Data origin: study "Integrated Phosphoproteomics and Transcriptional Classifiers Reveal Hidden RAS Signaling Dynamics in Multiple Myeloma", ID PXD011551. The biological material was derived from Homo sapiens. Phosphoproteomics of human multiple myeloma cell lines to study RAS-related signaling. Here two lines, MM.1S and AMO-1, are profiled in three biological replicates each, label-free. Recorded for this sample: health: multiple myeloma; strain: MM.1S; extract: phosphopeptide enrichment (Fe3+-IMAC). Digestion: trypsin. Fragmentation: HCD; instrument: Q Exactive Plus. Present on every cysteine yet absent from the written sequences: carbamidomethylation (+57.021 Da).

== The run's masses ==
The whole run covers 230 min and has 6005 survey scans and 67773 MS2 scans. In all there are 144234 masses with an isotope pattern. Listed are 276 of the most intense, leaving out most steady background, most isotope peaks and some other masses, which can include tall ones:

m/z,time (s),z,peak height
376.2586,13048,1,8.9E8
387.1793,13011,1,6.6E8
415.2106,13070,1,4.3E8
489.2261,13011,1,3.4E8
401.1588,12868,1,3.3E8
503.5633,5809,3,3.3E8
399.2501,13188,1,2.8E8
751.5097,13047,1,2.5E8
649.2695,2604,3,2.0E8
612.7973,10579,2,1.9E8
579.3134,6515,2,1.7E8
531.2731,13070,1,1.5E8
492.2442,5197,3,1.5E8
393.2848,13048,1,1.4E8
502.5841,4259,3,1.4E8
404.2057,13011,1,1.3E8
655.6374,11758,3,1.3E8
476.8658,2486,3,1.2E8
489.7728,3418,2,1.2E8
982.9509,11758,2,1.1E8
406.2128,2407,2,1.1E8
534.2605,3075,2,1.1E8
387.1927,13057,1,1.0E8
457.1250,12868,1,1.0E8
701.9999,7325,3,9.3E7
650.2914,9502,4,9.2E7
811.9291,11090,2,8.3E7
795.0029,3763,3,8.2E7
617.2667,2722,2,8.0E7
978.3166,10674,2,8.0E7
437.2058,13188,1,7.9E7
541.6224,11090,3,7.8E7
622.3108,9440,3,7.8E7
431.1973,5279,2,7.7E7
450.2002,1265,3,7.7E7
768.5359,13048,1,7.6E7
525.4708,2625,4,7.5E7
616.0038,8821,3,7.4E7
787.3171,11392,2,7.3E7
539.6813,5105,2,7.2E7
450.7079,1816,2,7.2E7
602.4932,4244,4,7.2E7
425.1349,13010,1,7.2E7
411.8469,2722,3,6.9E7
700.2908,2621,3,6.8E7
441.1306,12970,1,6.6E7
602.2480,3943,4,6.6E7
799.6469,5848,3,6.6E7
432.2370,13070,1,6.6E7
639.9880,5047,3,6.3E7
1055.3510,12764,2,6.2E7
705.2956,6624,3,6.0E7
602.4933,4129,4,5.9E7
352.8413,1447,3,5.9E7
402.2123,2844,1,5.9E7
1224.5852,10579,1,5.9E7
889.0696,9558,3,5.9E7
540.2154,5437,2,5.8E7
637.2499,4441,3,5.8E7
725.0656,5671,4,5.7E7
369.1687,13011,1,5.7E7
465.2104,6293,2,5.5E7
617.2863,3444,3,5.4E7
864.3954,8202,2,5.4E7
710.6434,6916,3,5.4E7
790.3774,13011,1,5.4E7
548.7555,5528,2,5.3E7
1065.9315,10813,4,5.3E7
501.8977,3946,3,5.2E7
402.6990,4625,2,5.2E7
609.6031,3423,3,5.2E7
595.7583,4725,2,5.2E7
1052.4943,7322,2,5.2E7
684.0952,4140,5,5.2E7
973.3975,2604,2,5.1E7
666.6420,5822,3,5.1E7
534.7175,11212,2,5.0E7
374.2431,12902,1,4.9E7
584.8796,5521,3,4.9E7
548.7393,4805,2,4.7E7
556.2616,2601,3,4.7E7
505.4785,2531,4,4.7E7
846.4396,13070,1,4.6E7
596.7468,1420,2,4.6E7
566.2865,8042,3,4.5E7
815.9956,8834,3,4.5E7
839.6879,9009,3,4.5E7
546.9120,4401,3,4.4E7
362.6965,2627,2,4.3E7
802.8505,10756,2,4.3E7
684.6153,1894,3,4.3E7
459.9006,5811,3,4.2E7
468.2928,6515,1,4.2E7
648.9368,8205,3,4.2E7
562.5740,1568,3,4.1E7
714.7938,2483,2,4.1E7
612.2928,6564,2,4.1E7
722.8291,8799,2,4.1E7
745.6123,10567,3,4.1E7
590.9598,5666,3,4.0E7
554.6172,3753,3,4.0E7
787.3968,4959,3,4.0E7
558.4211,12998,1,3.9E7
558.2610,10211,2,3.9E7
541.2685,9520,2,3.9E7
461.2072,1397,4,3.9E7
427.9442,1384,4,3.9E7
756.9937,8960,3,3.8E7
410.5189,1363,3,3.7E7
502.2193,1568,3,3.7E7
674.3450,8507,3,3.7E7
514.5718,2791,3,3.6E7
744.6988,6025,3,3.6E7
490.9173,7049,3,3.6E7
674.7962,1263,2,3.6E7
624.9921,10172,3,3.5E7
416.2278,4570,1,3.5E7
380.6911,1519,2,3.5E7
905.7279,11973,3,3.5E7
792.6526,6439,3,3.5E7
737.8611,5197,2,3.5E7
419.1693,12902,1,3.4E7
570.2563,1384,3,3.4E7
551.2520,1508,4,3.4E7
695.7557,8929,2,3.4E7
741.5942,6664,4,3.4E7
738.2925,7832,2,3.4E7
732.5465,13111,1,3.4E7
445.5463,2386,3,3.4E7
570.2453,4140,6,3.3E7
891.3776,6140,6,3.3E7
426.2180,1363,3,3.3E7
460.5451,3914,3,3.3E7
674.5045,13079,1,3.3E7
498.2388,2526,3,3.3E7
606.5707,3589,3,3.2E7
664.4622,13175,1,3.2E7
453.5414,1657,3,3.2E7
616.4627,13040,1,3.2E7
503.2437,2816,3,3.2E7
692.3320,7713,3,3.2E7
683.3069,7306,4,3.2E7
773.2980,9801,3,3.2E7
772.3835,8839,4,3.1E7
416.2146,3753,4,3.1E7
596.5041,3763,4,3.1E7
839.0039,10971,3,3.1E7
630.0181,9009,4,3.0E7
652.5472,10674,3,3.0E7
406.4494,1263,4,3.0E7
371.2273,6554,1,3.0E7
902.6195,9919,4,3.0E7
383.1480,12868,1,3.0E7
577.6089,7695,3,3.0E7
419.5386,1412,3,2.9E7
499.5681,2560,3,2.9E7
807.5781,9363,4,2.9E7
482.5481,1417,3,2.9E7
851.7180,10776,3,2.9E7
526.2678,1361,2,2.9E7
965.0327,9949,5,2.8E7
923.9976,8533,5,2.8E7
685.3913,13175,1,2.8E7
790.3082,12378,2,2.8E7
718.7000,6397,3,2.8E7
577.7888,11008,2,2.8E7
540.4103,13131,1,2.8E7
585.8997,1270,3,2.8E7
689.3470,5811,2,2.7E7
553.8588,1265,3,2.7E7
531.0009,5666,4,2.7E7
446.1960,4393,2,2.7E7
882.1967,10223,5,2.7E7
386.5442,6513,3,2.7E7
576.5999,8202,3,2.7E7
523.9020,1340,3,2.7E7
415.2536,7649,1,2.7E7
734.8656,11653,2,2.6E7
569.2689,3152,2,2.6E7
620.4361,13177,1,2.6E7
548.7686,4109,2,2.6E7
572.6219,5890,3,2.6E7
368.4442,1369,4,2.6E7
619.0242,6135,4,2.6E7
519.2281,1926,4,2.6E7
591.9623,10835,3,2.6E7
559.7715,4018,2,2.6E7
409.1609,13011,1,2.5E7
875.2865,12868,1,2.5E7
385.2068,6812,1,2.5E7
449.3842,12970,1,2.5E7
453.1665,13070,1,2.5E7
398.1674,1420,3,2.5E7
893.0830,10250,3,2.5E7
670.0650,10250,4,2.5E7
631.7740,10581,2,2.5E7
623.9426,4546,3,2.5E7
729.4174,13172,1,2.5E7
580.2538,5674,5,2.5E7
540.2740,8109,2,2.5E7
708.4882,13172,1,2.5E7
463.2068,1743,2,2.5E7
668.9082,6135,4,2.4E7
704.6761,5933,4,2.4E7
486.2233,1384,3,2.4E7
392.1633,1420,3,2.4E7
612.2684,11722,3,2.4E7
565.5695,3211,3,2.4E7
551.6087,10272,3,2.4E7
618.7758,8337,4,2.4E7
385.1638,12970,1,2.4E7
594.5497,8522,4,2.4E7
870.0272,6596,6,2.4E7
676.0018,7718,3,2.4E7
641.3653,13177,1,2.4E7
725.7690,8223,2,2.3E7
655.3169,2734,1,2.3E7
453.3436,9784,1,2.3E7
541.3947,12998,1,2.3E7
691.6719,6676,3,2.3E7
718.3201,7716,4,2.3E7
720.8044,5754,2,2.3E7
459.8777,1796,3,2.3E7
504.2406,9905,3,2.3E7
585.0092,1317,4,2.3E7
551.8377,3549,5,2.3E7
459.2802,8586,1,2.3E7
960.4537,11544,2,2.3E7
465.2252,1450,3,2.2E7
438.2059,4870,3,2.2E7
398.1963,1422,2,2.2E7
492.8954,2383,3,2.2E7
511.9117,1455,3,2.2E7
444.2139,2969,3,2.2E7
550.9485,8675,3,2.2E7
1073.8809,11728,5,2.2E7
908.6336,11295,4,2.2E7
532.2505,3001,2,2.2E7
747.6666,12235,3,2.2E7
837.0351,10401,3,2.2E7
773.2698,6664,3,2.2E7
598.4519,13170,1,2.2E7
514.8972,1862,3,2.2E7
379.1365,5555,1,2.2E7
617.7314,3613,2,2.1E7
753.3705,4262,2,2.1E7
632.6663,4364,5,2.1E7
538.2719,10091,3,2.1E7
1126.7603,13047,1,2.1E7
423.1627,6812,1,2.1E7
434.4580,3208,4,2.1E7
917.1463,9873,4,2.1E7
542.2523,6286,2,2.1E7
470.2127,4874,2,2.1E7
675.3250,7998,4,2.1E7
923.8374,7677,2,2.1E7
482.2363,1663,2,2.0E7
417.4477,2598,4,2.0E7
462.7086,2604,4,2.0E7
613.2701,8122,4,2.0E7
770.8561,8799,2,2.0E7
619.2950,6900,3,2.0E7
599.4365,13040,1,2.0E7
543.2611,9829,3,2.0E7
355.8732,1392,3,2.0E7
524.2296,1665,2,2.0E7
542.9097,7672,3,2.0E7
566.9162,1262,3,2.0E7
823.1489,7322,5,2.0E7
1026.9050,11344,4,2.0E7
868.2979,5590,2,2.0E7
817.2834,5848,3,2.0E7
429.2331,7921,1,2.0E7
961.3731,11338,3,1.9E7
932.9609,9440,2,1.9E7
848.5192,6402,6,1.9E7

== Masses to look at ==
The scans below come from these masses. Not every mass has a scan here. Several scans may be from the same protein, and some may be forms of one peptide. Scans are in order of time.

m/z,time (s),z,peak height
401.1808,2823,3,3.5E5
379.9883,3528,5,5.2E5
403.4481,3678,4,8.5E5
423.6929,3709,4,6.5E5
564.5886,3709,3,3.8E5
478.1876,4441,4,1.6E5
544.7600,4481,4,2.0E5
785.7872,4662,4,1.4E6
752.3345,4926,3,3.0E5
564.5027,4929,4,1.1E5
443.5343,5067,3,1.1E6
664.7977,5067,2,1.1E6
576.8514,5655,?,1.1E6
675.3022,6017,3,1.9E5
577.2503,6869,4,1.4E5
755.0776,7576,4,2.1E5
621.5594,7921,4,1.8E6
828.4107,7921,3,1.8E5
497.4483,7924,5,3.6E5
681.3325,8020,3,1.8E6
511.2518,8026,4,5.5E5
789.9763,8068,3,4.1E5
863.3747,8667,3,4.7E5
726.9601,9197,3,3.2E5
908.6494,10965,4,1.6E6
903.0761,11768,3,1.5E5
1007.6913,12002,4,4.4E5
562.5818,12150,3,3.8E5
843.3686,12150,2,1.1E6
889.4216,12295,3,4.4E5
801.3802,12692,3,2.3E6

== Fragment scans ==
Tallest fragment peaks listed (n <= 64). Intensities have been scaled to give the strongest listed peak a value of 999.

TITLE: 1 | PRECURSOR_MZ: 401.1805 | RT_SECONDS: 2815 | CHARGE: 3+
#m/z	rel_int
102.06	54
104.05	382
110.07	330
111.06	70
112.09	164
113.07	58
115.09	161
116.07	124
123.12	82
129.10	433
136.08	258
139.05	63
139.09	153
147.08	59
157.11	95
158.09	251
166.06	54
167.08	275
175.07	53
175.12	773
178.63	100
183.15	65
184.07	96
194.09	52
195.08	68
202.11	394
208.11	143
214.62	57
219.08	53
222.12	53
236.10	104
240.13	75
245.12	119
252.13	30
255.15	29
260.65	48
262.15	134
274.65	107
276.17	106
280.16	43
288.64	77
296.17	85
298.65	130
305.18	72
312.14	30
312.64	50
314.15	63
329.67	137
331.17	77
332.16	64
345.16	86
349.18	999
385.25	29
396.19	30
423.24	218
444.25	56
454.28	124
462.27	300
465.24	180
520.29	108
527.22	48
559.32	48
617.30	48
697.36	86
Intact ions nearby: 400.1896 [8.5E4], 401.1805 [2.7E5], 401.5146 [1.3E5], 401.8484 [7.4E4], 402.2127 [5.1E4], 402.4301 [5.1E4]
Call: MKESS[Phospho]PLSSR
Estimated confidence: moderate
Close rivals: MKES[Phospho]SPLSSR (very low)
The peaks do not settle the modification site.
Source protein: Phosphatidate phosphatase LPIN1 (LPIN1, Q14693)
Fragment annotation for the first candidate: 175.12 y1; 262.15 y2; 349.18 y3; 462.27 y4; 559.32 y5; 280.16 y5(2+); 157.11 y1-H2O; 158.09 y1-NH3; 245.12 y2-NH3; 331.17 y3-H2O; 332.16 y3-NH3; 444.25 y4-H2O; 102.06 imm. E; 104.05 imm. M; 112.09 imm. R-NH3

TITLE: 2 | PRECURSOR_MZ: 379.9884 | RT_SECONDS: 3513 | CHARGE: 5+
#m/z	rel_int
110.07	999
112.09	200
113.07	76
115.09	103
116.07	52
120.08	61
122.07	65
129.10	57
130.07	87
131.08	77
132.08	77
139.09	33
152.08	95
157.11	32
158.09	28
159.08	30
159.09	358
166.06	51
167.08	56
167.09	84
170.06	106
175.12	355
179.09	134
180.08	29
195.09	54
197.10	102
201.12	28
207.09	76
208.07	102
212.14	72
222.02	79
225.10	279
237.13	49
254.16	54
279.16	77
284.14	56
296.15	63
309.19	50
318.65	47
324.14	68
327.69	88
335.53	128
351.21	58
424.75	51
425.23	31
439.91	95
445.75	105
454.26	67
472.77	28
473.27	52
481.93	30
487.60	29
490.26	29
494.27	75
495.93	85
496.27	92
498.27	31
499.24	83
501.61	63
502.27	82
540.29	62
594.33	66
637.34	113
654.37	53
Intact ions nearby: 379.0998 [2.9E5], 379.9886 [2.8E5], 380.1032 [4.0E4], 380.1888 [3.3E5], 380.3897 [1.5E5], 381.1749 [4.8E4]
Call: ASHWS[Phospho]RSPPRPPRER
Estimated confidence: very low
Close rivals: ASHWSRS[Phospho]PPRPPRER (very low); AS[Phospho]HWSRSPPRPPRER (very low)
The peaks do not settle the modification site.
Source protein: Cyclin-dependent kinase 11B (CDK11B, P21127) (or a close relative)
Fragment annotation for the first candidate: 175.12 y1; 279.16 y4(2+); 654.37 y5; 327.69 y5(2+); 454.26 y7(2+); 335.53 y8(3+); 159.08 b2; 157.11 y1-H2O; 158.09 y1-NH3; 540.29 y4-NH3; 637.34 y5-NH3; 445.75 y7-NH3(2+); 494.27 y8-NH3(2+); 131.08 a2; 197.10 internal SH-CO; 207.09 internal SH-H2O; 225.10 internal SH; 254.16 internal PR; 296.15 internal HW-CO; 324.14 internal HW; 351.21 internal PPR; 110.07 imm. H; 112.09 imm. R-NH3; 159.09 imm. W

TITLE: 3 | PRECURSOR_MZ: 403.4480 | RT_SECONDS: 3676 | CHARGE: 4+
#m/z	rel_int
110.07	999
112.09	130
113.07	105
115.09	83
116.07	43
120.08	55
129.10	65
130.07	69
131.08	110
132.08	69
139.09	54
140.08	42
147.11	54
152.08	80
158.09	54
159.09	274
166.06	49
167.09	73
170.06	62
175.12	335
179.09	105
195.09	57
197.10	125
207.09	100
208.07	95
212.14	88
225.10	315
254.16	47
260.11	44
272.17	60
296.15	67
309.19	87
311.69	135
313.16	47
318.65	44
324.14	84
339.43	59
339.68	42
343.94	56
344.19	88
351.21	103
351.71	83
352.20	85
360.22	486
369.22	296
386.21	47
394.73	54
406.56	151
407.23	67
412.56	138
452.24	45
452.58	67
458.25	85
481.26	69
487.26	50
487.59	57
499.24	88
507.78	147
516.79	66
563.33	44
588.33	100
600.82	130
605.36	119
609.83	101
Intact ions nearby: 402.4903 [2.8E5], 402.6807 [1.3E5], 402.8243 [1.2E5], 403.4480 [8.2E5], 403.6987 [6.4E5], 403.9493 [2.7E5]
Call: ASHWSRS[Phospho]PPRPPR
Estimated confidence: high
Close rivals: ASHWS[Phospho]RSPPRPPR (very low); AS[Phospho]HWSRSPPRPPR (very low)
The peaks do not settle the modification site.
Source protein: Cyclin-dependent kinase 11B (CDK11B, P21127) (or a close relative)
Fragment annotation for the first candidate: 175.12 y1; 272.17 y2; 369.22 y3; 311.69 y5(2+); 360.22 y6(2+); 158.09 y1-NH3; 254.16 y2-H2O; 351.21 y3-H2O; 352.20 y3-NH3; 605.36 y5-NH3; 351.71 y6-NH3(2+); 394.73 y7-H3PO4(2+); 131.08 a2; 197.10 internal SH-CO; 207.09 internal SH-H2O; 225.10 internal SH; 296.15 internal HW-CO; 324.14 internal HW; 110.07 imm. H; 112.09 imm. R-NH3; 159.09 imm. W

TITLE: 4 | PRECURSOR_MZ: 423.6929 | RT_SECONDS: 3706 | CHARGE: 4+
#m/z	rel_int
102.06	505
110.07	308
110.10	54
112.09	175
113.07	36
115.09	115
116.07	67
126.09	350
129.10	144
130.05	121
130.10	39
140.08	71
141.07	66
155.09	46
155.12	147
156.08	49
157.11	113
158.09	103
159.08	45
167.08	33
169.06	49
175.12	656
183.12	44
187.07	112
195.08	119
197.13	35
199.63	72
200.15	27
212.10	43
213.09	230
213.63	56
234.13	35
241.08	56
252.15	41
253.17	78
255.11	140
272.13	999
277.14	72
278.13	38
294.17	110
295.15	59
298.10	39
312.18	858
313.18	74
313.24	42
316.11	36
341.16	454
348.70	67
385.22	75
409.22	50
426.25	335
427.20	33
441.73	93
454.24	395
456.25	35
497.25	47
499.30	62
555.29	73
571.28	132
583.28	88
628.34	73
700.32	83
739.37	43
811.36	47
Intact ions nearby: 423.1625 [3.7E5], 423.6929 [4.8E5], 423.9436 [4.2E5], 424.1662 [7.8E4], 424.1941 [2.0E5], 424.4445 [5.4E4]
Call: RDS[Phospho]LEEGELRDHR
Estimated confidence: very high
Source protein: Cyclin-dependent kinase 11B (CDK11B, P21127)
Fragment annotation: 175.12 y1; 312.18 y2; 427.20 y3; 348.70 y5(2+); 441.73 y7(2+); 272.13 b2; 157.11 y1-H2O; 158.09 y1-NH3; 294.17 y2-H2O; 295.15 y2-NH3; 497.25 y8-H2O(2+); 255.11 b2-NH3; 341.16 b3-H3PO4; 454.24 b4-H3PO4; 583.28 b5-H3PO4; 159.08 internal EG-CO; 169.06 internal EG-H2O; 187.07 internal EG; 298.10 internal EEG-H2O; 316.11 internal EEG; 385.22 internal LRD; 456.25 internal GELR; 102.06 imm. E; 110.07 imm. H; 112.09 imm. R-NH3

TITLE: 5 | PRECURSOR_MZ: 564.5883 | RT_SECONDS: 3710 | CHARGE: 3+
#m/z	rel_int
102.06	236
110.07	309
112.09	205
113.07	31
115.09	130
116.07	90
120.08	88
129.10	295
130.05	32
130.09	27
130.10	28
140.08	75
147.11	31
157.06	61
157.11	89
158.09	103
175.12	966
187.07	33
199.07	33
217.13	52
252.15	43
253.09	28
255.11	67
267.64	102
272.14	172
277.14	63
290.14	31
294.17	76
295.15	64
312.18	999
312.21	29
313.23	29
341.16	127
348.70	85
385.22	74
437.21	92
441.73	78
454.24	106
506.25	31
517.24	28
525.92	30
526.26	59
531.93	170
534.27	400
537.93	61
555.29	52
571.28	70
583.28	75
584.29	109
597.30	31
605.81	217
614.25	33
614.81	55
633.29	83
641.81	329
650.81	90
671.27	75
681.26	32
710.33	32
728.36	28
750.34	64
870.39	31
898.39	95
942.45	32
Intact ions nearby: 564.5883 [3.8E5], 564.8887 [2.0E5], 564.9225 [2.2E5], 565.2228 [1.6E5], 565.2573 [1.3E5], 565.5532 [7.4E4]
Same neutral mass as scan 4, at another charge and at about the same time. Shared peaks include that scan's b2, y1, y2, y5(2+) and y7(2+).
Call: RDS[Phospho]LEEGELRDHR
Estimated confidence: very high
Source protein: Cyclin-dependent kinase 11B (CDK11B, P21127)
Fragment annotation: 175.12 y1; 312.18 y2; 348.70 y5(2+); 441.73 y7(2+); 506.25 y8(2+); 272.14 b2; 681.26 b5; 157.11 y1-H2O; 158.09 y1-NH3; 294.17 y2-H2O; 295.15 y2-NH3; 255.11 b2-NH3; 341.16 b3-H3PO4; 454.24 b4-H3PO4; 583.28 b5-H3PO4; 898.39 b8-H3PO4; 584.29 b10-H3PO4(2+); 641.81 b11-H3PO4(2+); 710.33 b12-H3PO4(2+); 531.93 precursor-H3PO4(3+); 187.07 internal EG; 253.09 internal DH; 385.22 internal LRD; 102.06 imm. E; 110.07 imm. H; 112.09 imm. R-NH3

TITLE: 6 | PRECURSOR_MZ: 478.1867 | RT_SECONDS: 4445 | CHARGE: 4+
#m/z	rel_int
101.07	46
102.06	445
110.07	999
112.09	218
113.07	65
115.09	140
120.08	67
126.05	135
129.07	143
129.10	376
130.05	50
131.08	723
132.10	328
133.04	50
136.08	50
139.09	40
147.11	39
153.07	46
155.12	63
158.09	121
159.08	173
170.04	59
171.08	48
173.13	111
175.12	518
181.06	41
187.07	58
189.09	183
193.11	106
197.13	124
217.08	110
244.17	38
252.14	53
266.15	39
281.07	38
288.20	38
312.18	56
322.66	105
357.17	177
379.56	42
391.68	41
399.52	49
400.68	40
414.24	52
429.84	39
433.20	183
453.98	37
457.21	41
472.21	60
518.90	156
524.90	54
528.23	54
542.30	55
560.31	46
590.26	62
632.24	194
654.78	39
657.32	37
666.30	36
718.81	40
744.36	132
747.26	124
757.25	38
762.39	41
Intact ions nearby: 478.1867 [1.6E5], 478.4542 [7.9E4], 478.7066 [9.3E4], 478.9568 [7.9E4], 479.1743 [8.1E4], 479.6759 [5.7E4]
Call: no confident match

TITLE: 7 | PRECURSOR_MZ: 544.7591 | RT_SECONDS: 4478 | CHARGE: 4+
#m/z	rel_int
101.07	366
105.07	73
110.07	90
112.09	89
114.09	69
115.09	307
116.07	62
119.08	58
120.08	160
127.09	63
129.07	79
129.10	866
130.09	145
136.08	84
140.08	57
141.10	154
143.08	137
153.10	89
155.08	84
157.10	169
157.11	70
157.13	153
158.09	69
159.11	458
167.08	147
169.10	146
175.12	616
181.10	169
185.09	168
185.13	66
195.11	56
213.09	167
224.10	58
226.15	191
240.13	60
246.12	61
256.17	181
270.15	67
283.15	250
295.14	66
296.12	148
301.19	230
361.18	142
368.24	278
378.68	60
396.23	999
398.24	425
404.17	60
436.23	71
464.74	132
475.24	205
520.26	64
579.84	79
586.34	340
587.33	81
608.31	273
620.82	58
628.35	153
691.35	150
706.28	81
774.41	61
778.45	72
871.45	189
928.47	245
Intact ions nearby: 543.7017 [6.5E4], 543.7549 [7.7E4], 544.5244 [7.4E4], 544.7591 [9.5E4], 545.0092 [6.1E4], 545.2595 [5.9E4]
Call: RGS[Phospho]LPDTQPSQGPSTPKGER selected as M+1
Estimated confidence: high
Source protein: Kinesin-like protein KIF18B (KIF18B, Q86Y91)
Fragment annotation: 175.12 y1; 361.18 y3; 181.10 y3(2+); 586.34 y5; 774.41 y7; 871.45 y8; 436.23 y8(2+); 928.47 y9; 464.74 y9(2+); 620.82 y12(2+); 706.28 b6; 404.17 b7(2+); 157.11 y1-H2O; 158.09 y1-NH3; 520.26 y10-NH3(2+); 283.15 b3-H3PO4; 396.23 b4-H3PO4; 608.31 b6-H3PO4; 101.07 imm. Q; 112.09 imm. R-NH3

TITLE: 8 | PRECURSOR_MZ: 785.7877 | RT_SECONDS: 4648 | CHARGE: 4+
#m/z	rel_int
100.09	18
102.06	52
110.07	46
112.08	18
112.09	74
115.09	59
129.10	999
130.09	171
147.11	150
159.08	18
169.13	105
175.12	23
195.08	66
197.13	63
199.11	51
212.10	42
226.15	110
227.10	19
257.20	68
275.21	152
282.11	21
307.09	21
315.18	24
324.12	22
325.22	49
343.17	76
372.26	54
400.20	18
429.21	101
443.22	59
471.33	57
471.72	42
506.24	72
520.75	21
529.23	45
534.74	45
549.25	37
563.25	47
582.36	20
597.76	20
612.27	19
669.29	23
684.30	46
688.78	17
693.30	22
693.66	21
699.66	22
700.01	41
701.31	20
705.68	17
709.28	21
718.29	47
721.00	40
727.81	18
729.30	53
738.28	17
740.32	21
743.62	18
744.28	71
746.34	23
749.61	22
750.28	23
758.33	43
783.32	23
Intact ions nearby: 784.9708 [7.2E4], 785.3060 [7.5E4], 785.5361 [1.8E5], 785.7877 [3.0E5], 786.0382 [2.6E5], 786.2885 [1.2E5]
Call: unknown

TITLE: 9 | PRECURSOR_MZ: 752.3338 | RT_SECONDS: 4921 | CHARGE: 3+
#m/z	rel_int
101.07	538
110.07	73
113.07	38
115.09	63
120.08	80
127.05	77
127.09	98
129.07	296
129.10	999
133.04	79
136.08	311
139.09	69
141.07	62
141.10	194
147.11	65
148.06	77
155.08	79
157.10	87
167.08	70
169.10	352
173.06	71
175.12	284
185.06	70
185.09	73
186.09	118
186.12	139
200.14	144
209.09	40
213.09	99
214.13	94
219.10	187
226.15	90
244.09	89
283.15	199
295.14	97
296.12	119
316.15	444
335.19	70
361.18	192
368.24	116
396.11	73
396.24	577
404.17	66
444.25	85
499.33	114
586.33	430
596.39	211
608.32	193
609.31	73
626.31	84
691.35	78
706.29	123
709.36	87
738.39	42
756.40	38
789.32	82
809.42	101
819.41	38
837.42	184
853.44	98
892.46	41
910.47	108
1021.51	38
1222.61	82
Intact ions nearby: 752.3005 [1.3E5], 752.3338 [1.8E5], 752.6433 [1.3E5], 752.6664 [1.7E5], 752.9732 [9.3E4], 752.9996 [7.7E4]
Call: RGS[Phospho]LPDTQPSQGPST[Phospho]PKGER
Estimated confidence: high
Close rivals: RGS[Phospho]LPDTQPSQGPS[Phospho]TPKGER (very low)
The peaks do not settle the modification site.
Source protein: Kinesin-like protein KIF18B (KIF18B, Q86Y91)
Fragment annotation for the first candidate: 175.12 y1; 361.18 y3; 586.33 y5; 214.13 b2; 706.29 b6; 404.17 b7(2+); 335.19 y6-H3PO4(2+); 756.40 y7-H3PO4; 853.44 y8-H3PO4; 910.47 y9-H3PO4; 1222.61 y12-H3PO4; 283.15 b3-H3PO4; 396.24 b4-H3PO4; 608.32 b6-H3PO4; 709.36 b7-H3PO4; 789.32 b7-H2O; 837.42 b8-H3PO4; 1021.51 b10-H3PO4; 101.07 imm. Q

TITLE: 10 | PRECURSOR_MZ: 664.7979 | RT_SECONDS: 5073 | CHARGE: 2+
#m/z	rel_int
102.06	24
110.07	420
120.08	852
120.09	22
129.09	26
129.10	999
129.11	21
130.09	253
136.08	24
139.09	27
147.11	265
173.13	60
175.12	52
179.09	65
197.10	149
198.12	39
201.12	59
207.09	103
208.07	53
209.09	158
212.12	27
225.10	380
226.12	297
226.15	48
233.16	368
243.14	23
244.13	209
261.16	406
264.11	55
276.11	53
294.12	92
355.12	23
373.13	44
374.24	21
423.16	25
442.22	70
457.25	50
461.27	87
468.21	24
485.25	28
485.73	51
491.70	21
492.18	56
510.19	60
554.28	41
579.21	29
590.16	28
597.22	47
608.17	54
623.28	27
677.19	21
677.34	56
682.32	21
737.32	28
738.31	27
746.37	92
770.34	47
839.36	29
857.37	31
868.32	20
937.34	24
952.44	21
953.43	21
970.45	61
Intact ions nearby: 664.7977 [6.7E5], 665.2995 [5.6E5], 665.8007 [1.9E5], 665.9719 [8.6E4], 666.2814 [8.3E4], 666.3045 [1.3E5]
Call: FLSHS[Phospho]TDSLNK
Estimated confidence: very high
Source protein: A-kinase anchor protein 13 (AKAP13, Q12802)
Fragment annotation: 147.11 y1; 374.24 y3; 461.27 y4; 677.34 y6; 261.16 b2; 485.25 b4; 868.32 b7; 129.10 y1-H2O; 130.09 y1-NH3; 244.13 y2-NH3; 746.37 y7-H3PO4; 442.22 y8-H3PO4(2+); 243.14 b2-H2O; 554.28 b5-H3PO4; 770.34 b7-H3PO4; 857.37 b8-H3PO4; 937.34 b8-H2O; 970.45 b9-H3PO4; 485.73 b9-H3PO4(2+); 233.16 a2; 457.25 a4; 173.13 internal LS-CO; 197.10 internal SH-CO; 201.12 internal LS; 207.09 internal SH-H2O; 225.10 internal SH; 110.07 imm. H; 120.08 imm. F

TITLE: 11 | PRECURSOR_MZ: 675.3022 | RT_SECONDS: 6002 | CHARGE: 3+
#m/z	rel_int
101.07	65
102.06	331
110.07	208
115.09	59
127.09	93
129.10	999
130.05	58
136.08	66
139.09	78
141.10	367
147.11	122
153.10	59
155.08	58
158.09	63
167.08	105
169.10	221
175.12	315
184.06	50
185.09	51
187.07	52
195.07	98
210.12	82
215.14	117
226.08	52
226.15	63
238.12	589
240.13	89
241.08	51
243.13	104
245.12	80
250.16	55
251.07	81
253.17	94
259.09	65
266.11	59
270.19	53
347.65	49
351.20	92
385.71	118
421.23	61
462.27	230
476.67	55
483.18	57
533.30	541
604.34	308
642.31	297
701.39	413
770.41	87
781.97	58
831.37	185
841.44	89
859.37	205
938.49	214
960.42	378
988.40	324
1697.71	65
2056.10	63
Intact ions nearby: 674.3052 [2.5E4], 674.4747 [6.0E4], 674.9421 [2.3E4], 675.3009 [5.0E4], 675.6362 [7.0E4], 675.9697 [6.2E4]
Call: LREQDCGEPAS[Phospho]PAASISR
Estimated confidence: very high
Source protein: Frizzled-6 (FZD6, O60353)
Fragment annotation: 175.12 y1; 462.27 y4; 533.30 y5; 604.34 y6; 701.39 y7; 351.20 y7(2+); 270.19 b2; 642.31 b5; 859.37 b7; 988.40 b8; 158.09 y1-NH3; 245.12 y2-NH3; 770.41 y8-H3PO4; 385.71 y8-H3PO4(2+); 841.44 y9-H3PO4; 938.49 y10-H3PO4; 253.17 b2-NH3; 127.09 b2-NH3(2+); 831.37 a7; 960.42 a8; 141.10 internal PA-CO; 169.10 internal PA; 187.07 internal GE; 240.13 internal PAA; 101.07 imm. Q; 102.06 imm. E

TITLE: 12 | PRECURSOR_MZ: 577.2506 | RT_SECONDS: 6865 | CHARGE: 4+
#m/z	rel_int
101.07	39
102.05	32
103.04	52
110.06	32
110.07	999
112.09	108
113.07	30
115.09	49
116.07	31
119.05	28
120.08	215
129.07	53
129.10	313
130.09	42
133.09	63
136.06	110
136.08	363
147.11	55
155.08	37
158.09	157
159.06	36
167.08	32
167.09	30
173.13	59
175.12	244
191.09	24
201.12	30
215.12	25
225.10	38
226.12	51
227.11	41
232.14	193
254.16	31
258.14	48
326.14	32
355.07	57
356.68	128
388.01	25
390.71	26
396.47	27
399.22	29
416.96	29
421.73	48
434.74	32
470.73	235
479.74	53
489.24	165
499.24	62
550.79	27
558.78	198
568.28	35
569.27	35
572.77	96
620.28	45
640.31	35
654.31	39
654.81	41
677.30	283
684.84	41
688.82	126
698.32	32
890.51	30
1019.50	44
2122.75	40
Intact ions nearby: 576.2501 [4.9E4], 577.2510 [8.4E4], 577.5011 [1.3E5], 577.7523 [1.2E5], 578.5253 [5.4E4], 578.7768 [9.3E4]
Call: SRDRQS[Phospho]LDGFYSHGMGAEGR
Estimated confidence: high
Close rivals: S[Phospho]RDRQSLDGFYSHGMGAEGR (very low)
The peaks do not settle the modification site.
Source protein: A-kinase anchor protein 13 (AKAP13, Q12802)
Fragment annotation for the first candidate: 175.12 y1; 232.14 y2; 489.24 y5; 620.28 y6; 677.30 y7; 258.14 b4(2+); 215.12 b5(3+); 158.09 y1-NH3; 227.11 b2-NH3; 356.68 b6-H3PO4(2+); 470.73 b8-H3PO4(2+); 499.24 b9-H3PO4(2+); 572.77 b10-H3PO4(2+); 654.31 b11-H3PO4(2+); 129.07 internal GA; 225.10 internal SH; 101.07 imm. Q; 102.05 imm. E; 110.07 imm. H; 112.09 imm. R-NH3; 120.08 imm. F; 136.08 imm. Y; 654.81 b11-H3PO4(2+)+i

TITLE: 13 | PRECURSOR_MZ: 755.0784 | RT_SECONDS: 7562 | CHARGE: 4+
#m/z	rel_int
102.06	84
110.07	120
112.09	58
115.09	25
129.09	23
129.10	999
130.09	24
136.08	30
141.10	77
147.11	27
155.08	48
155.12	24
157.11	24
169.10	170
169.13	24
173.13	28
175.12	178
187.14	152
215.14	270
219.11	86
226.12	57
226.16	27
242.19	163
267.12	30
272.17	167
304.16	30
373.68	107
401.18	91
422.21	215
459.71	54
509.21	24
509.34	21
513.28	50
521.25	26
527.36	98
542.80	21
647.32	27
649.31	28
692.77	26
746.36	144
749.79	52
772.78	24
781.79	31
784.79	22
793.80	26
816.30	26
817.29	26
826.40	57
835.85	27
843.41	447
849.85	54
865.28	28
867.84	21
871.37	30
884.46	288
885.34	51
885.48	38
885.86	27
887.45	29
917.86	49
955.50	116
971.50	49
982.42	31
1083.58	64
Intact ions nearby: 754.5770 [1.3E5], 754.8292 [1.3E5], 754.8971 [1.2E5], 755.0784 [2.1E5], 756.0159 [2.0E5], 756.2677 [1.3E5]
Call: REDS[Phospho]M[Oxidation]EDRGEEDDSLAIKPPQQMSR selected as M+2
Estimated confidence: high
Source protein: Cyclin-dependent kinase 11B (CDK11B, P21127) (or a close relative)
Fragment annotation: 175.12 y1; 521.25 y4; 649.31 y5; 746.36 y6; 373.68 y6(2+); 843.41 y7; 422.21 y7(2+); 971.50 y8; 542.80 y9(2+); 401.18 b3; 157.11 y1-H2O; 509.21 b8-H3PO4(2+); 781.79 b13-H3PO4(2+); 865.28 b14-H2O(2+); 102.06 imm. E; 112.09 imm. R-NH3

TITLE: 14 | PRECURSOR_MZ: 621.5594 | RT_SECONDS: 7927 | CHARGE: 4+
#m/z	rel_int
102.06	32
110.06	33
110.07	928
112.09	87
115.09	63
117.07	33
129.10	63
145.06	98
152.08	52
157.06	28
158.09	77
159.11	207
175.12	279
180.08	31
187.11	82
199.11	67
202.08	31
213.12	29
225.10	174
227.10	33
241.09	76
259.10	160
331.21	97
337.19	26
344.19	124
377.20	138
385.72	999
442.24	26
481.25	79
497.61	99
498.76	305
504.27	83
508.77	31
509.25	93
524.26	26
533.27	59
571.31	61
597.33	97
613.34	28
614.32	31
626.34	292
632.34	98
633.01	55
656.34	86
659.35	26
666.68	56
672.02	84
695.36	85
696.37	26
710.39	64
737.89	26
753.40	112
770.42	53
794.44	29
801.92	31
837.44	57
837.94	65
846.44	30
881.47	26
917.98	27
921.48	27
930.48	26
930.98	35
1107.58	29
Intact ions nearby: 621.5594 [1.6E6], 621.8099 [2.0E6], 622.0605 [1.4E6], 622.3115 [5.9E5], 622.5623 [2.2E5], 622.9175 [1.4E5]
Call: SGGGLHSVAEGVRLS[Phospho]PEPGREGVR
Estimated confidence: high
Close rivals: SGGGLHS[Phospho]VAEGVRLSPEPGREGVR (very low)
The peaks do not settle the modification site.
Source protein: Box C/D snoRNA protein 1 (ZNHIT6, Q9NWK9)
Fragment annotation for the first candidate: 175.12 y1; 331.21 y3; 337.19 y6(2+); 770.42 y7; 385.72 y7(2+); 498.76 y9(2+); 145.06 b2; 202.08 b3; 259.10 b4; 509.25 b6; 158.09 y1-NH3; 442.24 y4-H2O; 656.34 y6-NH3; 753.40 y7-NH3; 377.20 y7-NH3(2+); 881.47 y8-H2O; 533.27 y10-H3PO4(2+); 241.09 b4-H2O; 695.36 b15-H3PO4(2+); 117.07 a2; 481.25 a6; 159.11 internal SV-CO; 187.11 internal SV; 199.11 internal PE-CO; 225.10 internal HS; 227.10 internal PE; 102.06 imm. E; 110.07 imm. H; 112.09 imm. R-NH3

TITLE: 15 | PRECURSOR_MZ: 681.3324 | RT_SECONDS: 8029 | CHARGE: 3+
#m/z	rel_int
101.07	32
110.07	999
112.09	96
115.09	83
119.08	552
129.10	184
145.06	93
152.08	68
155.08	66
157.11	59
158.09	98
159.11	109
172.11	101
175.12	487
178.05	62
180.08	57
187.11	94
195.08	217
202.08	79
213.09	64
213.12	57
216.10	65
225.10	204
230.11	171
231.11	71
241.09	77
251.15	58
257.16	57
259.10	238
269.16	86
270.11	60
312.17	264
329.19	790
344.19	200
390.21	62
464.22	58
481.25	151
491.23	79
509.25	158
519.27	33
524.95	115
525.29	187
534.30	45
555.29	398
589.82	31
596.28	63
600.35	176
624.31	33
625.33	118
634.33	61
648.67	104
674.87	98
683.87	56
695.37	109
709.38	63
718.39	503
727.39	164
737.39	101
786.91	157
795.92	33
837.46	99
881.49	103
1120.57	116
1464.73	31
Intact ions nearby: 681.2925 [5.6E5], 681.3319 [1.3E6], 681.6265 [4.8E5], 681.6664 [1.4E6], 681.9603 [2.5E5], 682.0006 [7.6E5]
Relative to scan 14, the neutral mass is about 441.23 Da lighter. Recurring here: scan 14's b2, b3, b4, b6 and y1. Moved by the same mass: scan 14's y7 to 329.19 (y3 here).
Call: SGGGLHSVAEGVRLS[Phospho]PEPGR
Estimated confidence: very high
Source protein: Box C/D snoRNA protein 1 (ZNHIT6, Q9NWK9)
Fragment annotation: 175.12 y1; 329.19 y3; 555.29 y5; 145.06 b2; 202.08 b3; 259.10 b4; 509.25 b6; 596.28 b7; 157.11 y1-H2O; 158.09 y1-NH3; 312.17 y3-NH3; 624.31 y6-H3PO4; 737.39 y7-H3PO4; 525.29 y10-H3PO4(2+); 589.82 y11-H3PO4(2+); 625.33 y12-H3PO4(2+); 674.87 y13-H3PO4(2+); 718.39 y14-H3PO4(2+); 786.91 y15-H3PO4(2+); 241.09 b4-H2O; 491.23 b6-H2O; 695.37 b15-H3PO4(2+); 231.11 a4; 481.25 a6; 648.67 precursor-H3PO4(3+); 155.08 internal PG; 159.11 internal SV-CO; 187.11 internal SV; 225.10 internal HS; 251.15 internal LH; 110.07 imm. H; 112.09 imm. R-NH3

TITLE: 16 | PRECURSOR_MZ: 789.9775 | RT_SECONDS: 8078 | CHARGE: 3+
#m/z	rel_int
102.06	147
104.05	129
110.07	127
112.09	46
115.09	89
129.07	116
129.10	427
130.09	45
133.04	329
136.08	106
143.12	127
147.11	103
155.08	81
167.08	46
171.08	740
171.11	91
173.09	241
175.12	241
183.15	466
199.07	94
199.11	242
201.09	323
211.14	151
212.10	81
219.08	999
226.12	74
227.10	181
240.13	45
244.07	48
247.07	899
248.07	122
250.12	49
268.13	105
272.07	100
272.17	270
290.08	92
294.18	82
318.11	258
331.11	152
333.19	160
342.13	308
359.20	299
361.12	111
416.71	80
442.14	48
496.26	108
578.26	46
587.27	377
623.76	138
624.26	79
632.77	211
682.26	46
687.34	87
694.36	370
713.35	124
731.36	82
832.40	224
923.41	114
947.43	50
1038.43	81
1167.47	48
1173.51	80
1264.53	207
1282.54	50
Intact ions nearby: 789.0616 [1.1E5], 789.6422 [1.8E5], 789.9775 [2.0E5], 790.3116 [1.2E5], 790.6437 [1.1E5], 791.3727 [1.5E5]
Call: DMAECSTPLPEDCS[Phospho]PTHSPR selected as M+1
Estimated confidence: high
Source protein: A-kinase anchor protein 13 (AKAP13, Q12802)
Fragment annotation: 175.12 y1; 272.17 y2; 359.20 y3; 496.26 y4; 694.36 y6; 247.07 b2; 318.11 b3; 923.41 y8-H3PO4; 1038.43 y9-H3PO4; 1167.47 y10-H3PO4; 1264.53 y11-H3PO4; 632.77 y11-H3PO4(2+); 219.08 a2; 342.13 internal PED; 361.12 internal AEC; 102.06 imm. E; 104.05 imm. M; 110.07 imm. H; 112.09 imm. R-NH3; 133.04 imm. C(cam)

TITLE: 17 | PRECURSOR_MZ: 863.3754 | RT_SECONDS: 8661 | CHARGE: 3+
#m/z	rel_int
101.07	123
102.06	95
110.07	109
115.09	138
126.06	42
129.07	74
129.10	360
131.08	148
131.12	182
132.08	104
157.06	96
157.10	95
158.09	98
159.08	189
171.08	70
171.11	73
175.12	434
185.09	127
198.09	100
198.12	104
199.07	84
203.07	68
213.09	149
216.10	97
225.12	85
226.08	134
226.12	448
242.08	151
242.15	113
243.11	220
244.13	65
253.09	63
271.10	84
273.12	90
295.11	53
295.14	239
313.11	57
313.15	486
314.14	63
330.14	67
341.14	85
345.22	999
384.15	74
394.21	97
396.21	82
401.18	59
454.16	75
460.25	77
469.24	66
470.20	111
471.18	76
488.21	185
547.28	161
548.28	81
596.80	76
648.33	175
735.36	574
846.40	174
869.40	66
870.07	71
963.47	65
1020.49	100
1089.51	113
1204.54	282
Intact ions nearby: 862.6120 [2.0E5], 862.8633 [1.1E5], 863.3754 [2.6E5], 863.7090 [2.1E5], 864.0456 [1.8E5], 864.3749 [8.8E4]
Call: SANQSPQSVGSSGVDS[Phospho]GVESTSDGLR
Estimated confidence: high
Source protein: Phosphatidate phosphatase LPIN1 (LPIN1, Q14693)
Fragment annotation: 175.12 y1; 345.22 y3; 460.25 y4; 547.28 y5; 648.33 y6; 735.36 y7; 963.47 y9; 1020.49 y10; 159.08 b2; 273.12 b3; 401.18 b4; 488.21 b5; 158.09 y1-NH3; 846.40 y8-H2O; 1089.51 y11-H3PO4; 1204.54 y12-H3PO4; 384.15 b4-NH3; 470.20 b5-H2O; 471.18 b5-NH3; 131.08 a2; 129.10 internal VG-CO; 157.10 internal VG; 171.11 internal GL; 185.09 internal SP; 198.09 internal QS-H2O; 198.12 internal PQ-CO; 203.07 internal SD; 216.10 internal QS; 226.12 internal PQ; 243.11 internal NQ; 244.13 internal SVG; 295.14 internal QSP-H2O; 313.15 internal QSP; 314.14 internal ANQ; 330.14 internal NQS; 469.24 internal PQSVG; 101.07 imm. Q; 102.06 imm. E

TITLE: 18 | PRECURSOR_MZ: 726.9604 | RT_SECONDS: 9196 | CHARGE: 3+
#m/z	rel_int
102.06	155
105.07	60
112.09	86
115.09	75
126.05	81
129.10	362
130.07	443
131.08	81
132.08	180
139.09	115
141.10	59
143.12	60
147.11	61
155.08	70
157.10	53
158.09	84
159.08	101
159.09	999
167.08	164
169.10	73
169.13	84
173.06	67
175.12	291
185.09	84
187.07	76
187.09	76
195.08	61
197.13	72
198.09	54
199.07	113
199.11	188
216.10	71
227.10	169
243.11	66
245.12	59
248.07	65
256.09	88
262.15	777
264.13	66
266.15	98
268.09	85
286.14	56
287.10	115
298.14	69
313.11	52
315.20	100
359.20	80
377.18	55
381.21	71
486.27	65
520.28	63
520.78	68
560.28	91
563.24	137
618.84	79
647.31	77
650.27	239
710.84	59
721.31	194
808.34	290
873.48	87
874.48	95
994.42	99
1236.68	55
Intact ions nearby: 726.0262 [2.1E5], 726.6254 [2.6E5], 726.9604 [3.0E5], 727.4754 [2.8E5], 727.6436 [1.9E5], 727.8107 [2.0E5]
Call: SQSGTLDGES[Phospho]AAWSASGEDSR selected as M+1
Estimated confidence: low
Close rivals: SQS[Phospho]GTLDGESAAWSASGEDSR selected as M+1 (very low); SQSGT[Phospho]LDGESAAWSASGEDSR selected as M+1 (very low)
The peaks do not settle the modification site.
Source protein: Tuberin (TSC2, P49815)
Fragment annotation for the first candidate: 175.12 y1; 262.15 y2; 377.18 y3; 563.24 y5; 650.27 y6; 721.31 y7; 808.34 y8; 994.42 y9; 216.10 b2; 158.09 y1-NH3; 245.12 y2-NH3; 198.09 b2-H2O; 199.07 b2-NH3; 131.08 internal GT-CO; 159.08 internal GT; 173.06 internal DG; 187.07 internal GE; 286.14 internal LDG; 102.06 imm. E; 112.09 imm. R-NH3; 159.09 imm. W

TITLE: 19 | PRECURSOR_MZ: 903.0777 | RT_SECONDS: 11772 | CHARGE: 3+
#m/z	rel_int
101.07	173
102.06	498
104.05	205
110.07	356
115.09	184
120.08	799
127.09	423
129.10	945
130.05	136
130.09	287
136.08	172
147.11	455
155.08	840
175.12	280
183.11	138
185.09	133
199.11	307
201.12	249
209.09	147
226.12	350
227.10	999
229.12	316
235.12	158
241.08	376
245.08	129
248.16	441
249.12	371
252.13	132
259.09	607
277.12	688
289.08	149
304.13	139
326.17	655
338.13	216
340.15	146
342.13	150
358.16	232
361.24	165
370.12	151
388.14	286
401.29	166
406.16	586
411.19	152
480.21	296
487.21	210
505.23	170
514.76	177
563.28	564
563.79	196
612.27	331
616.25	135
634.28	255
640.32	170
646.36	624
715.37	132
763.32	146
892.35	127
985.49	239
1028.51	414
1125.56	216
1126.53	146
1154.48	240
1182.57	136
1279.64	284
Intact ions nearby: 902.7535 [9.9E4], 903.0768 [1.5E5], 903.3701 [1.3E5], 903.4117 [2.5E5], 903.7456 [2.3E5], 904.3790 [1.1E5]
Call: FEEVEEEPEVIPGPPSES[Phospho]PGMLTK
Estimated confidence: high
Source protein: U4/U6 small nuclear ribonucleoprotein Prp3 (PRPF3, O43395)
Fragment annotation: 147.11 y1; 248.16 y2; 361.24 y3; 646.36 y6; 612.27 y11(2+); 277.12 b2; 406.16 b3; 505.23 b4; 634.28 b5; 892.35 b7; 129.10 y1-H2O; 130.09 y1-NH3; 715.37 y7-H3PO4; 1028.51 y10-H3PO4; 514.76 y10-H3PO4(2+); 1125.56 y11-H3PO4; 563.28 y11-H3PO4(2+); 1182.57 y12-H3PO4; 1279.64 y13-H3PO4; 640.32 y13-H3PO4(2+); 616.25 b5-H2O; 249.12 a2; 252.13 internal PGP; 326.17 internal PEV; 340.15 internal EEV-H2O; 358.16 internal EEV; 487.21 internal EEVE; 102.06 imm. E; 104.05 imm. M; 120.08 imm. F

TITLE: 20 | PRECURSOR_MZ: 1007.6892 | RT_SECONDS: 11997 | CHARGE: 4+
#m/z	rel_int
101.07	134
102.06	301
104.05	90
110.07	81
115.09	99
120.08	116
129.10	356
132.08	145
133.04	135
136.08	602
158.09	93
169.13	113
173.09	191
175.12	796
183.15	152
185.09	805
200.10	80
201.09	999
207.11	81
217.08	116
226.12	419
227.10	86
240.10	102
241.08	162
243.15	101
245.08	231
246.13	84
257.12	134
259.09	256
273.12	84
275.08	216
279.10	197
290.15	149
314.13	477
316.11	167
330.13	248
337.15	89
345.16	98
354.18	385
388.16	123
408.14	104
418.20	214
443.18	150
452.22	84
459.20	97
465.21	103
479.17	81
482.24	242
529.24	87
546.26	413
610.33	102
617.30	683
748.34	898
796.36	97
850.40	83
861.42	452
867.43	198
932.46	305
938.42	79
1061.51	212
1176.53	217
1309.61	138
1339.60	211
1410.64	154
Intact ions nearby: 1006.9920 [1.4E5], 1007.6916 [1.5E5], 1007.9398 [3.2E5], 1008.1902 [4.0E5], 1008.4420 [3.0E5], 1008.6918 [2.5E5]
Call: [Acetyl]-AAEEPQQQKQEPLGS[Phospho]DSEGVNCLAYDEAIMAQQDR
Estimated confidence: low
Close rivals: [Acetyl]-AAEEPQQQKQEPLGSDS[Phospho]EGVNCLAYDEAIMAQQDR (low)
The peaks do not settle the modification site.
Source protein: Ubiquitin thioesterase OTUB1 (OTUB1, Q96FW1)
Fragment annotation for the first candidate: 175.12 y1; 290.15 y2; 418.20 y3; 546.26 y4; 617.30 y5; 748.34 y6; 861.42 y7; 932.46 y8; 1061.51 y9; 1176.53 y10; 1339.60 y11; 1410.64 y12; 185.09 b2; 314.13 b3; 443.18 b4; 1309.61 b11; 158.09 y1-NH3; 273.12 y2-NH3; 529.24 y4-NH3; 173.09 internal AE-CO; 200.10 internal AQ; 201.09 internal AE; 217.08 internal SE; 226.12 internal PQ; 227.10 internal EP; 241.08 internal EE-H2O; 245.08 internal DE; 257.12 internal QQ; 259.09 internal EE; 275.08 internal NC; 279.10 internal YD; 316.11 internal DEA; 330.13 internal AEE; 345.16 internal CLA; 354.18 internal PQQ; 388.16 internal NCL; 408.14 internal YDE; 459.20 internal NCLA; 482.24 internal PQQQ; 610.33 internal PQQQK; 101.07 imm. Q; 102.06 imm. E; 104.05 imm. M; 133.04 imm. C(cam); 136.08 imm. Y

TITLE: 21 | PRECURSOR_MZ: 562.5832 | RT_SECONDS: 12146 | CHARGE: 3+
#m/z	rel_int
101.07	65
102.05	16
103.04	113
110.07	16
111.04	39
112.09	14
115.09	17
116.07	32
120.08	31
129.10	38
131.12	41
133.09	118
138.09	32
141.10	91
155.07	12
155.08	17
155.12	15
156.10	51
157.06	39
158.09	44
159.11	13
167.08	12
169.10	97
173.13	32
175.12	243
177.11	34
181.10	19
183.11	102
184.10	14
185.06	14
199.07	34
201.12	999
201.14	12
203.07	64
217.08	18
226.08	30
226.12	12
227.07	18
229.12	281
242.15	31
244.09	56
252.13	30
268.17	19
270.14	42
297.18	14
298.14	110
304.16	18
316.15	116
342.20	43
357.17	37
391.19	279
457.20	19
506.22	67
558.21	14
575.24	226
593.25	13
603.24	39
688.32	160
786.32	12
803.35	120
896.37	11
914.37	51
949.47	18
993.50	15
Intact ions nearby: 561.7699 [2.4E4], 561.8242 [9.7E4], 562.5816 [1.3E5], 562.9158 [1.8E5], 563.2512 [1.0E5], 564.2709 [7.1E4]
Call: DLLSDLQDIS[Phospho]DSER
Estimated confidence: very high
Source protein: Cyclin-dependent kinase 11B (CDK11B, P21127) (or a close relative)
Fragment annotation: 175.12 y1; 304.16 y2; 391.19 y3; 506.22 y4; 229.12 b2; 342.20 b3; 158.09 y1-NH3; 575.24 y5-H3PO4; 688.32 y6-H3PO4; 803.35 y7-H3PO4; 201.12 a2; 185.06 internal SD-H2O; 199.07 internal SE-H2O; 203.07 internal SD; 217.08 internal SE; 242.15 internal LQ; 244.09 internal QD; 298.14 internal LSD-H2O; 316.15 internal LSD; 357.17 internal DLQ; 101.07 imm. Q; 102.05 imm. E; 112.09 imm. R-NH3

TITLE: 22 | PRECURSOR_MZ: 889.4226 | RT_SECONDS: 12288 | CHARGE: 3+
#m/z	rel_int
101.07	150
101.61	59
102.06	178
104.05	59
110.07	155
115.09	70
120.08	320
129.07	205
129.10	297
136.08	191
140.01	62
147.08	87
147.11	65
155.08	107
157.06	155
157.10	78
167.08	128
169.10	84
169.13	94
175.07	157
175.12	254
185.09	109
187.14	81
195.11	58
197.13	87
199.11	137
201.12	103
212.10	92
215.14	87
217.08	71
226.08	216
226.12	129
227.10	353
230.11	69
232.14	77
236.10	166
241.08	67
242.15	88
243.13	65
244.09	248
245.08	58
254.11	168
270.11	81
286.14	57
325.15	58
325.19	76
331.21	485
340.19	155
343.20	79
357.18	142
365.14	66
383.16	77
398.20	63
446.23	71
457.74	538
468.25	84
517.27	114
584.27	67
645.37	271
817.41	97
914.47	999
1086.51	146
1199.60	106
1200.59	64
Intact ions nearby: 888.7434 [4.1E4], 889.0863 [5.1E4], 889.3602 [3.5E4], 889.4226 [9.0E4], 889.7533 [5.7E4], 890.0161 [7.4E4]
Call: SSSS[Phospho]PELQTLQDILGDPGDKADVGR selected as M+1
Estimated confidence: low
Close rivals: SSSSPELQT[Phospho]LQDILGDPGDKADVGR selected as M+1 (very low); SSS[Phospho]SPELQTLQDILGDPGDKADVGR selected as M+1 (very low)
The peaks do not settle the modification site.
Source protein: Tuberin (TSC2, P49815), if the peptide is right
Fragment annotation for the first candidate: 175.12 y1; 232.14 y2; 331.21 y3; 446.23 y4; 517.27 y5; 645.37 y6; 817.41 y8; 914.47 y9; 457.74 y9(2+); 1086.51 y11; 1199.60 y12; 175.07 b2; 157.06 b2-H2O; 244.09 b3-H2O; 147.08 a2; 129.10 internal VG-CO; 155.08 internal PG; 157.10 internal VG; 187.14 internal TL-CO; 197.13 internal TL-H2O; 199.11 internal PE-CO; 212.10 internal QT-H2O; 215.14 internal TL; 227.10 internal PE; 230.11 internal QT; 242.15 internal LQ; 243.13 internal EL; 270.11 internal GDP; 286.14 internal LGD; 325.19 internal LQT-H2O; 340.19 internal PEL; 343.20 internal LQT; 357.18 internal LQD; 398.20 internal PGDK; 468.25 internal PELQ; 584.27 internal PGDKAD; 101.07 imm. Q; 102.06 imm. E

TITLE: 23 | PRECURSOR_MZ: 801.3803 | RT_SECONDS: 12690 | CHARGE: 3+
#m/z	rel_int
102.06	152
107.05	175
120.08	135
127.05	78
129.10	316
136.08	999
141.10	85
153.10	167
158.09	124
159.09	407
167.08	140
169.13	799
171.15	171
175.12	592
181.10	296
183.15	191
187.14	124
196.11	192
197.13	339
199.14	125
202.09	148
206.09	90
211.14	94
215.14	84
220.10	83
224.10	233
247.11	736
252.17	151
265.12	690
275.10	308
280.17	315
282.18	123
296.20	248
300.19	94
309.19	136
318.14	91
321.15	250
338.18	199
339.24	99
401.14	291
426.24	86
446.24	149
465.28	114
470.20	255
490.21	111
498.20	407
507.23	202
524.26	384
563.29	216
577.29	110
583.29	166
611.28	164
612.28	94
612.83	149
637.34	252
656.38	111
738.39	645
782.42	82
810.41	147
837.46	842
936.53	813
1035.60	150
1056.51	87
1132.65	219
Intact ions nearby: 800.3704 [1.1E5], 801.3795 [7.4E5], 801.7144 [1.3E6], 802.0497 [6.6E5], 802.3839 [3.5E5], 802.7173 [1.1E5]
Call: EYGS[Phospho]PLKAYT[Phospho]PVVVTLWYR
Estimated confidence: high
Close rivals: EYGS[Phospho]PLKAY[Phospho]TPVVVTLWYR (very low); EYGSPLKAY[Phospho]T[Phospho]PVVVTLWYR (very low)
The peaks do not settle the modification site.
Source protein: Cyclin-dependent kinase 11B (CDK11B, P21127)
Fragment annotation for the first candidate: 175.12 y1; 338.18 y2; 524.26 y3; 637.34 y4; 738.39 y5; 837.46 y6; 936.53 y7; 1035.60 y8; 1132.65 y9; 158.09 y1-NH3; 321.15 y2-NH3; 507.23 y3-NH3; 275.10 b2-H2O; 102.06 a1; 265.12 a2; 169.13 internal PV-CO; 171.15 internal VV-CO; 183.15 internal PL-CO; 187.14 internal TL-CO; 197.13 internal PV; 199.14 internal VV; 211.14 internal PL; 215.14 internal TL; 282.18 internal VVT-H2O; 296.20 internal PVV; 300.19 internal VVT; 339.24 internal PLK; 136.08 imm. Y; 159.09 imm. W

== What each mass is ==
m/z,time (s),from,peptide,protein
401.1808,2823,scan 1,MKESS[Phospho]PLSSR (site uncertain),LPIN1
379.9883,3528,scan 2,ASHWS[Phospho]RSPPRPPRER (site uncertain),CDK11B (or a close relative)
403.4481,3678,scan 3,ASHWSRS[Phospho]PPRPPR (site uncertain),CDK11B (or a close relative)
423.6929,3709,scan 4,RDS[Phospho]LEEGELRDHR,CDK11B
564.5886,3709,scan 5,RDS[Phospho]LEEGELRDHR,CDK11B
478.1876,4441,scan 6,no label,-
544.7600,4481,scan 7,RGS[Phospho]LPDTQPSQGPSTPKGER selected as M+1,KIF18B
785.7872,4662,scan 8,no label,-
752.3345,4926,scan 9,RGS[Phospho]LPDTQPSQGPST[Phospho]PKGER (site uncertain),KIF18B
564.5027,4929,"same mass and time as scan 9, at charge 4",RGS[Phospho]LPDTQPSQGPST[Phospho]PKGER (site uncertain),KIF18B
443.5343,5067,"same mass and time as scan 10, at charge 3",FLSHS[Phospho]TDSLNK,AKAP13
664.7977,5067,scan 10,FLSHS[Phospho]TDSLNK,AKAP13
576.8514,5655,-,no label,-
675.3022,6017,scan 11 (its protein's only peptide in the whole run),LREQDCGEPAS[Phospho]PAASISR,FZD6 (rests on one peptide)
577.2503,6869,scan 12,SRDRQS[Phospho]LDGFYSHGMGAEGR (site uncertain),AKAP13
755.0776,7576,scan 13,REDS[Phospho]M[Oxidation]EDRGEEDDSLAIKPPQQMSR selected as M+2,CDK11B (or a close relative)
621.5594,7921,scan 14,SGGGLHSVAEGVRLS[Phospho]PEPGREGVR (site uncertain),ZNHIT6
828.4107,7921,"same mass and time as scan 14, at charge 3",SGGGLHSVAEGVRLS[Phospho]PEPGREGVR (site uncertain),ZNHIT6
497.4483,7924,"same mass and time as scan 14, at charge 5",SGGGLHSVAEGVRLS[Phospho]PEPGREGVR (site uncertain),ZNHIT6
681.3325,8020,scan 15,SGGGLHSVAEGVRLS[Phospho]PEPGR,ZNHIT6
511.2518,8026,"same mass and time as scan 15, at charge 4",SGGGLHSVAEGVRLS[Phospho]PEPGR,ZNHIT6
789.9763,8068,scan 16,DMAECSTPLPEDCS[Phospho]PTHSPR selected as M+1,AKAP13
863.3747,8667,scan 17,SANQSPQSVGSSGVDS[Phospho]GVESTSDGLR,LPIN1
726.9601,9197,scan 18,SQSGTLDGES[Phospho]AAWSASGEDSR selected as M+1 (site uncertain),TSC2
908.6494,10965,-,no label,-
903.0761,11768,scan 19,FEEVEEEPEVIPGPPSES[Phospho]PGMLTK,PRPF3
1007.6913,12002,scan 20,[Acetyl]-AAEEPQQQKQEPLGS[Phospho]DSEGVNCLAYDEAIMAQQDR (site uncertain),OTUB1
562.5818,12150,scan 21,DLLSDLQDIS[Phospho]DSER,CDK11B (or a close relative)
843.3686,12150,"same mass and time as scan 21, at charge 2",DLLSDLQDIS[Phospho]DSER,CDK11B (or a close relative)
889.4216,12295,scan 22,SSSS[Phospho]PELQTLQDILGDPGDKADVGR selected as M+1 (only a guess),"TSC2, if the peptide is right"
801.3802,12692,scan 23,EYGS[Phospho]PLKAYT[Phospho]PVVVTLWYR (site uncertain),CDK11B

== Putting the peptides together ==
- Scans 1 and 17: 2 peptides of Phosphatidate phosphatase LPIN1 (LPIN1, Q14693). These scans cover residues 290-299 and 434-459 of its 890 residues.
- Scans 2, 3, 4, 5, 13, 21 and 23: 6 peptides of Cyclin-dependent kinase 11B (CDK11B, P21127). These scans cover residues 45-57, 69-93, 228-242, 274-287 and 586-604 of its 795 residues. 4 of the peptides could also come from a close relative.
- Scans 10, 12 and 16: 3 peptides of A-kinase anchor protein 13 (AKAP13, Q12802). These scans cover residues 1502-1521, 1925-1935 and 2385-2404 of its 2813 residues.
- Scans 14 and 15: 2 peptides of Box C/D snoRNA protein 1 (ZNHIT6, Q9NWK9). These scans cover residues 11-34 of its 470 residues.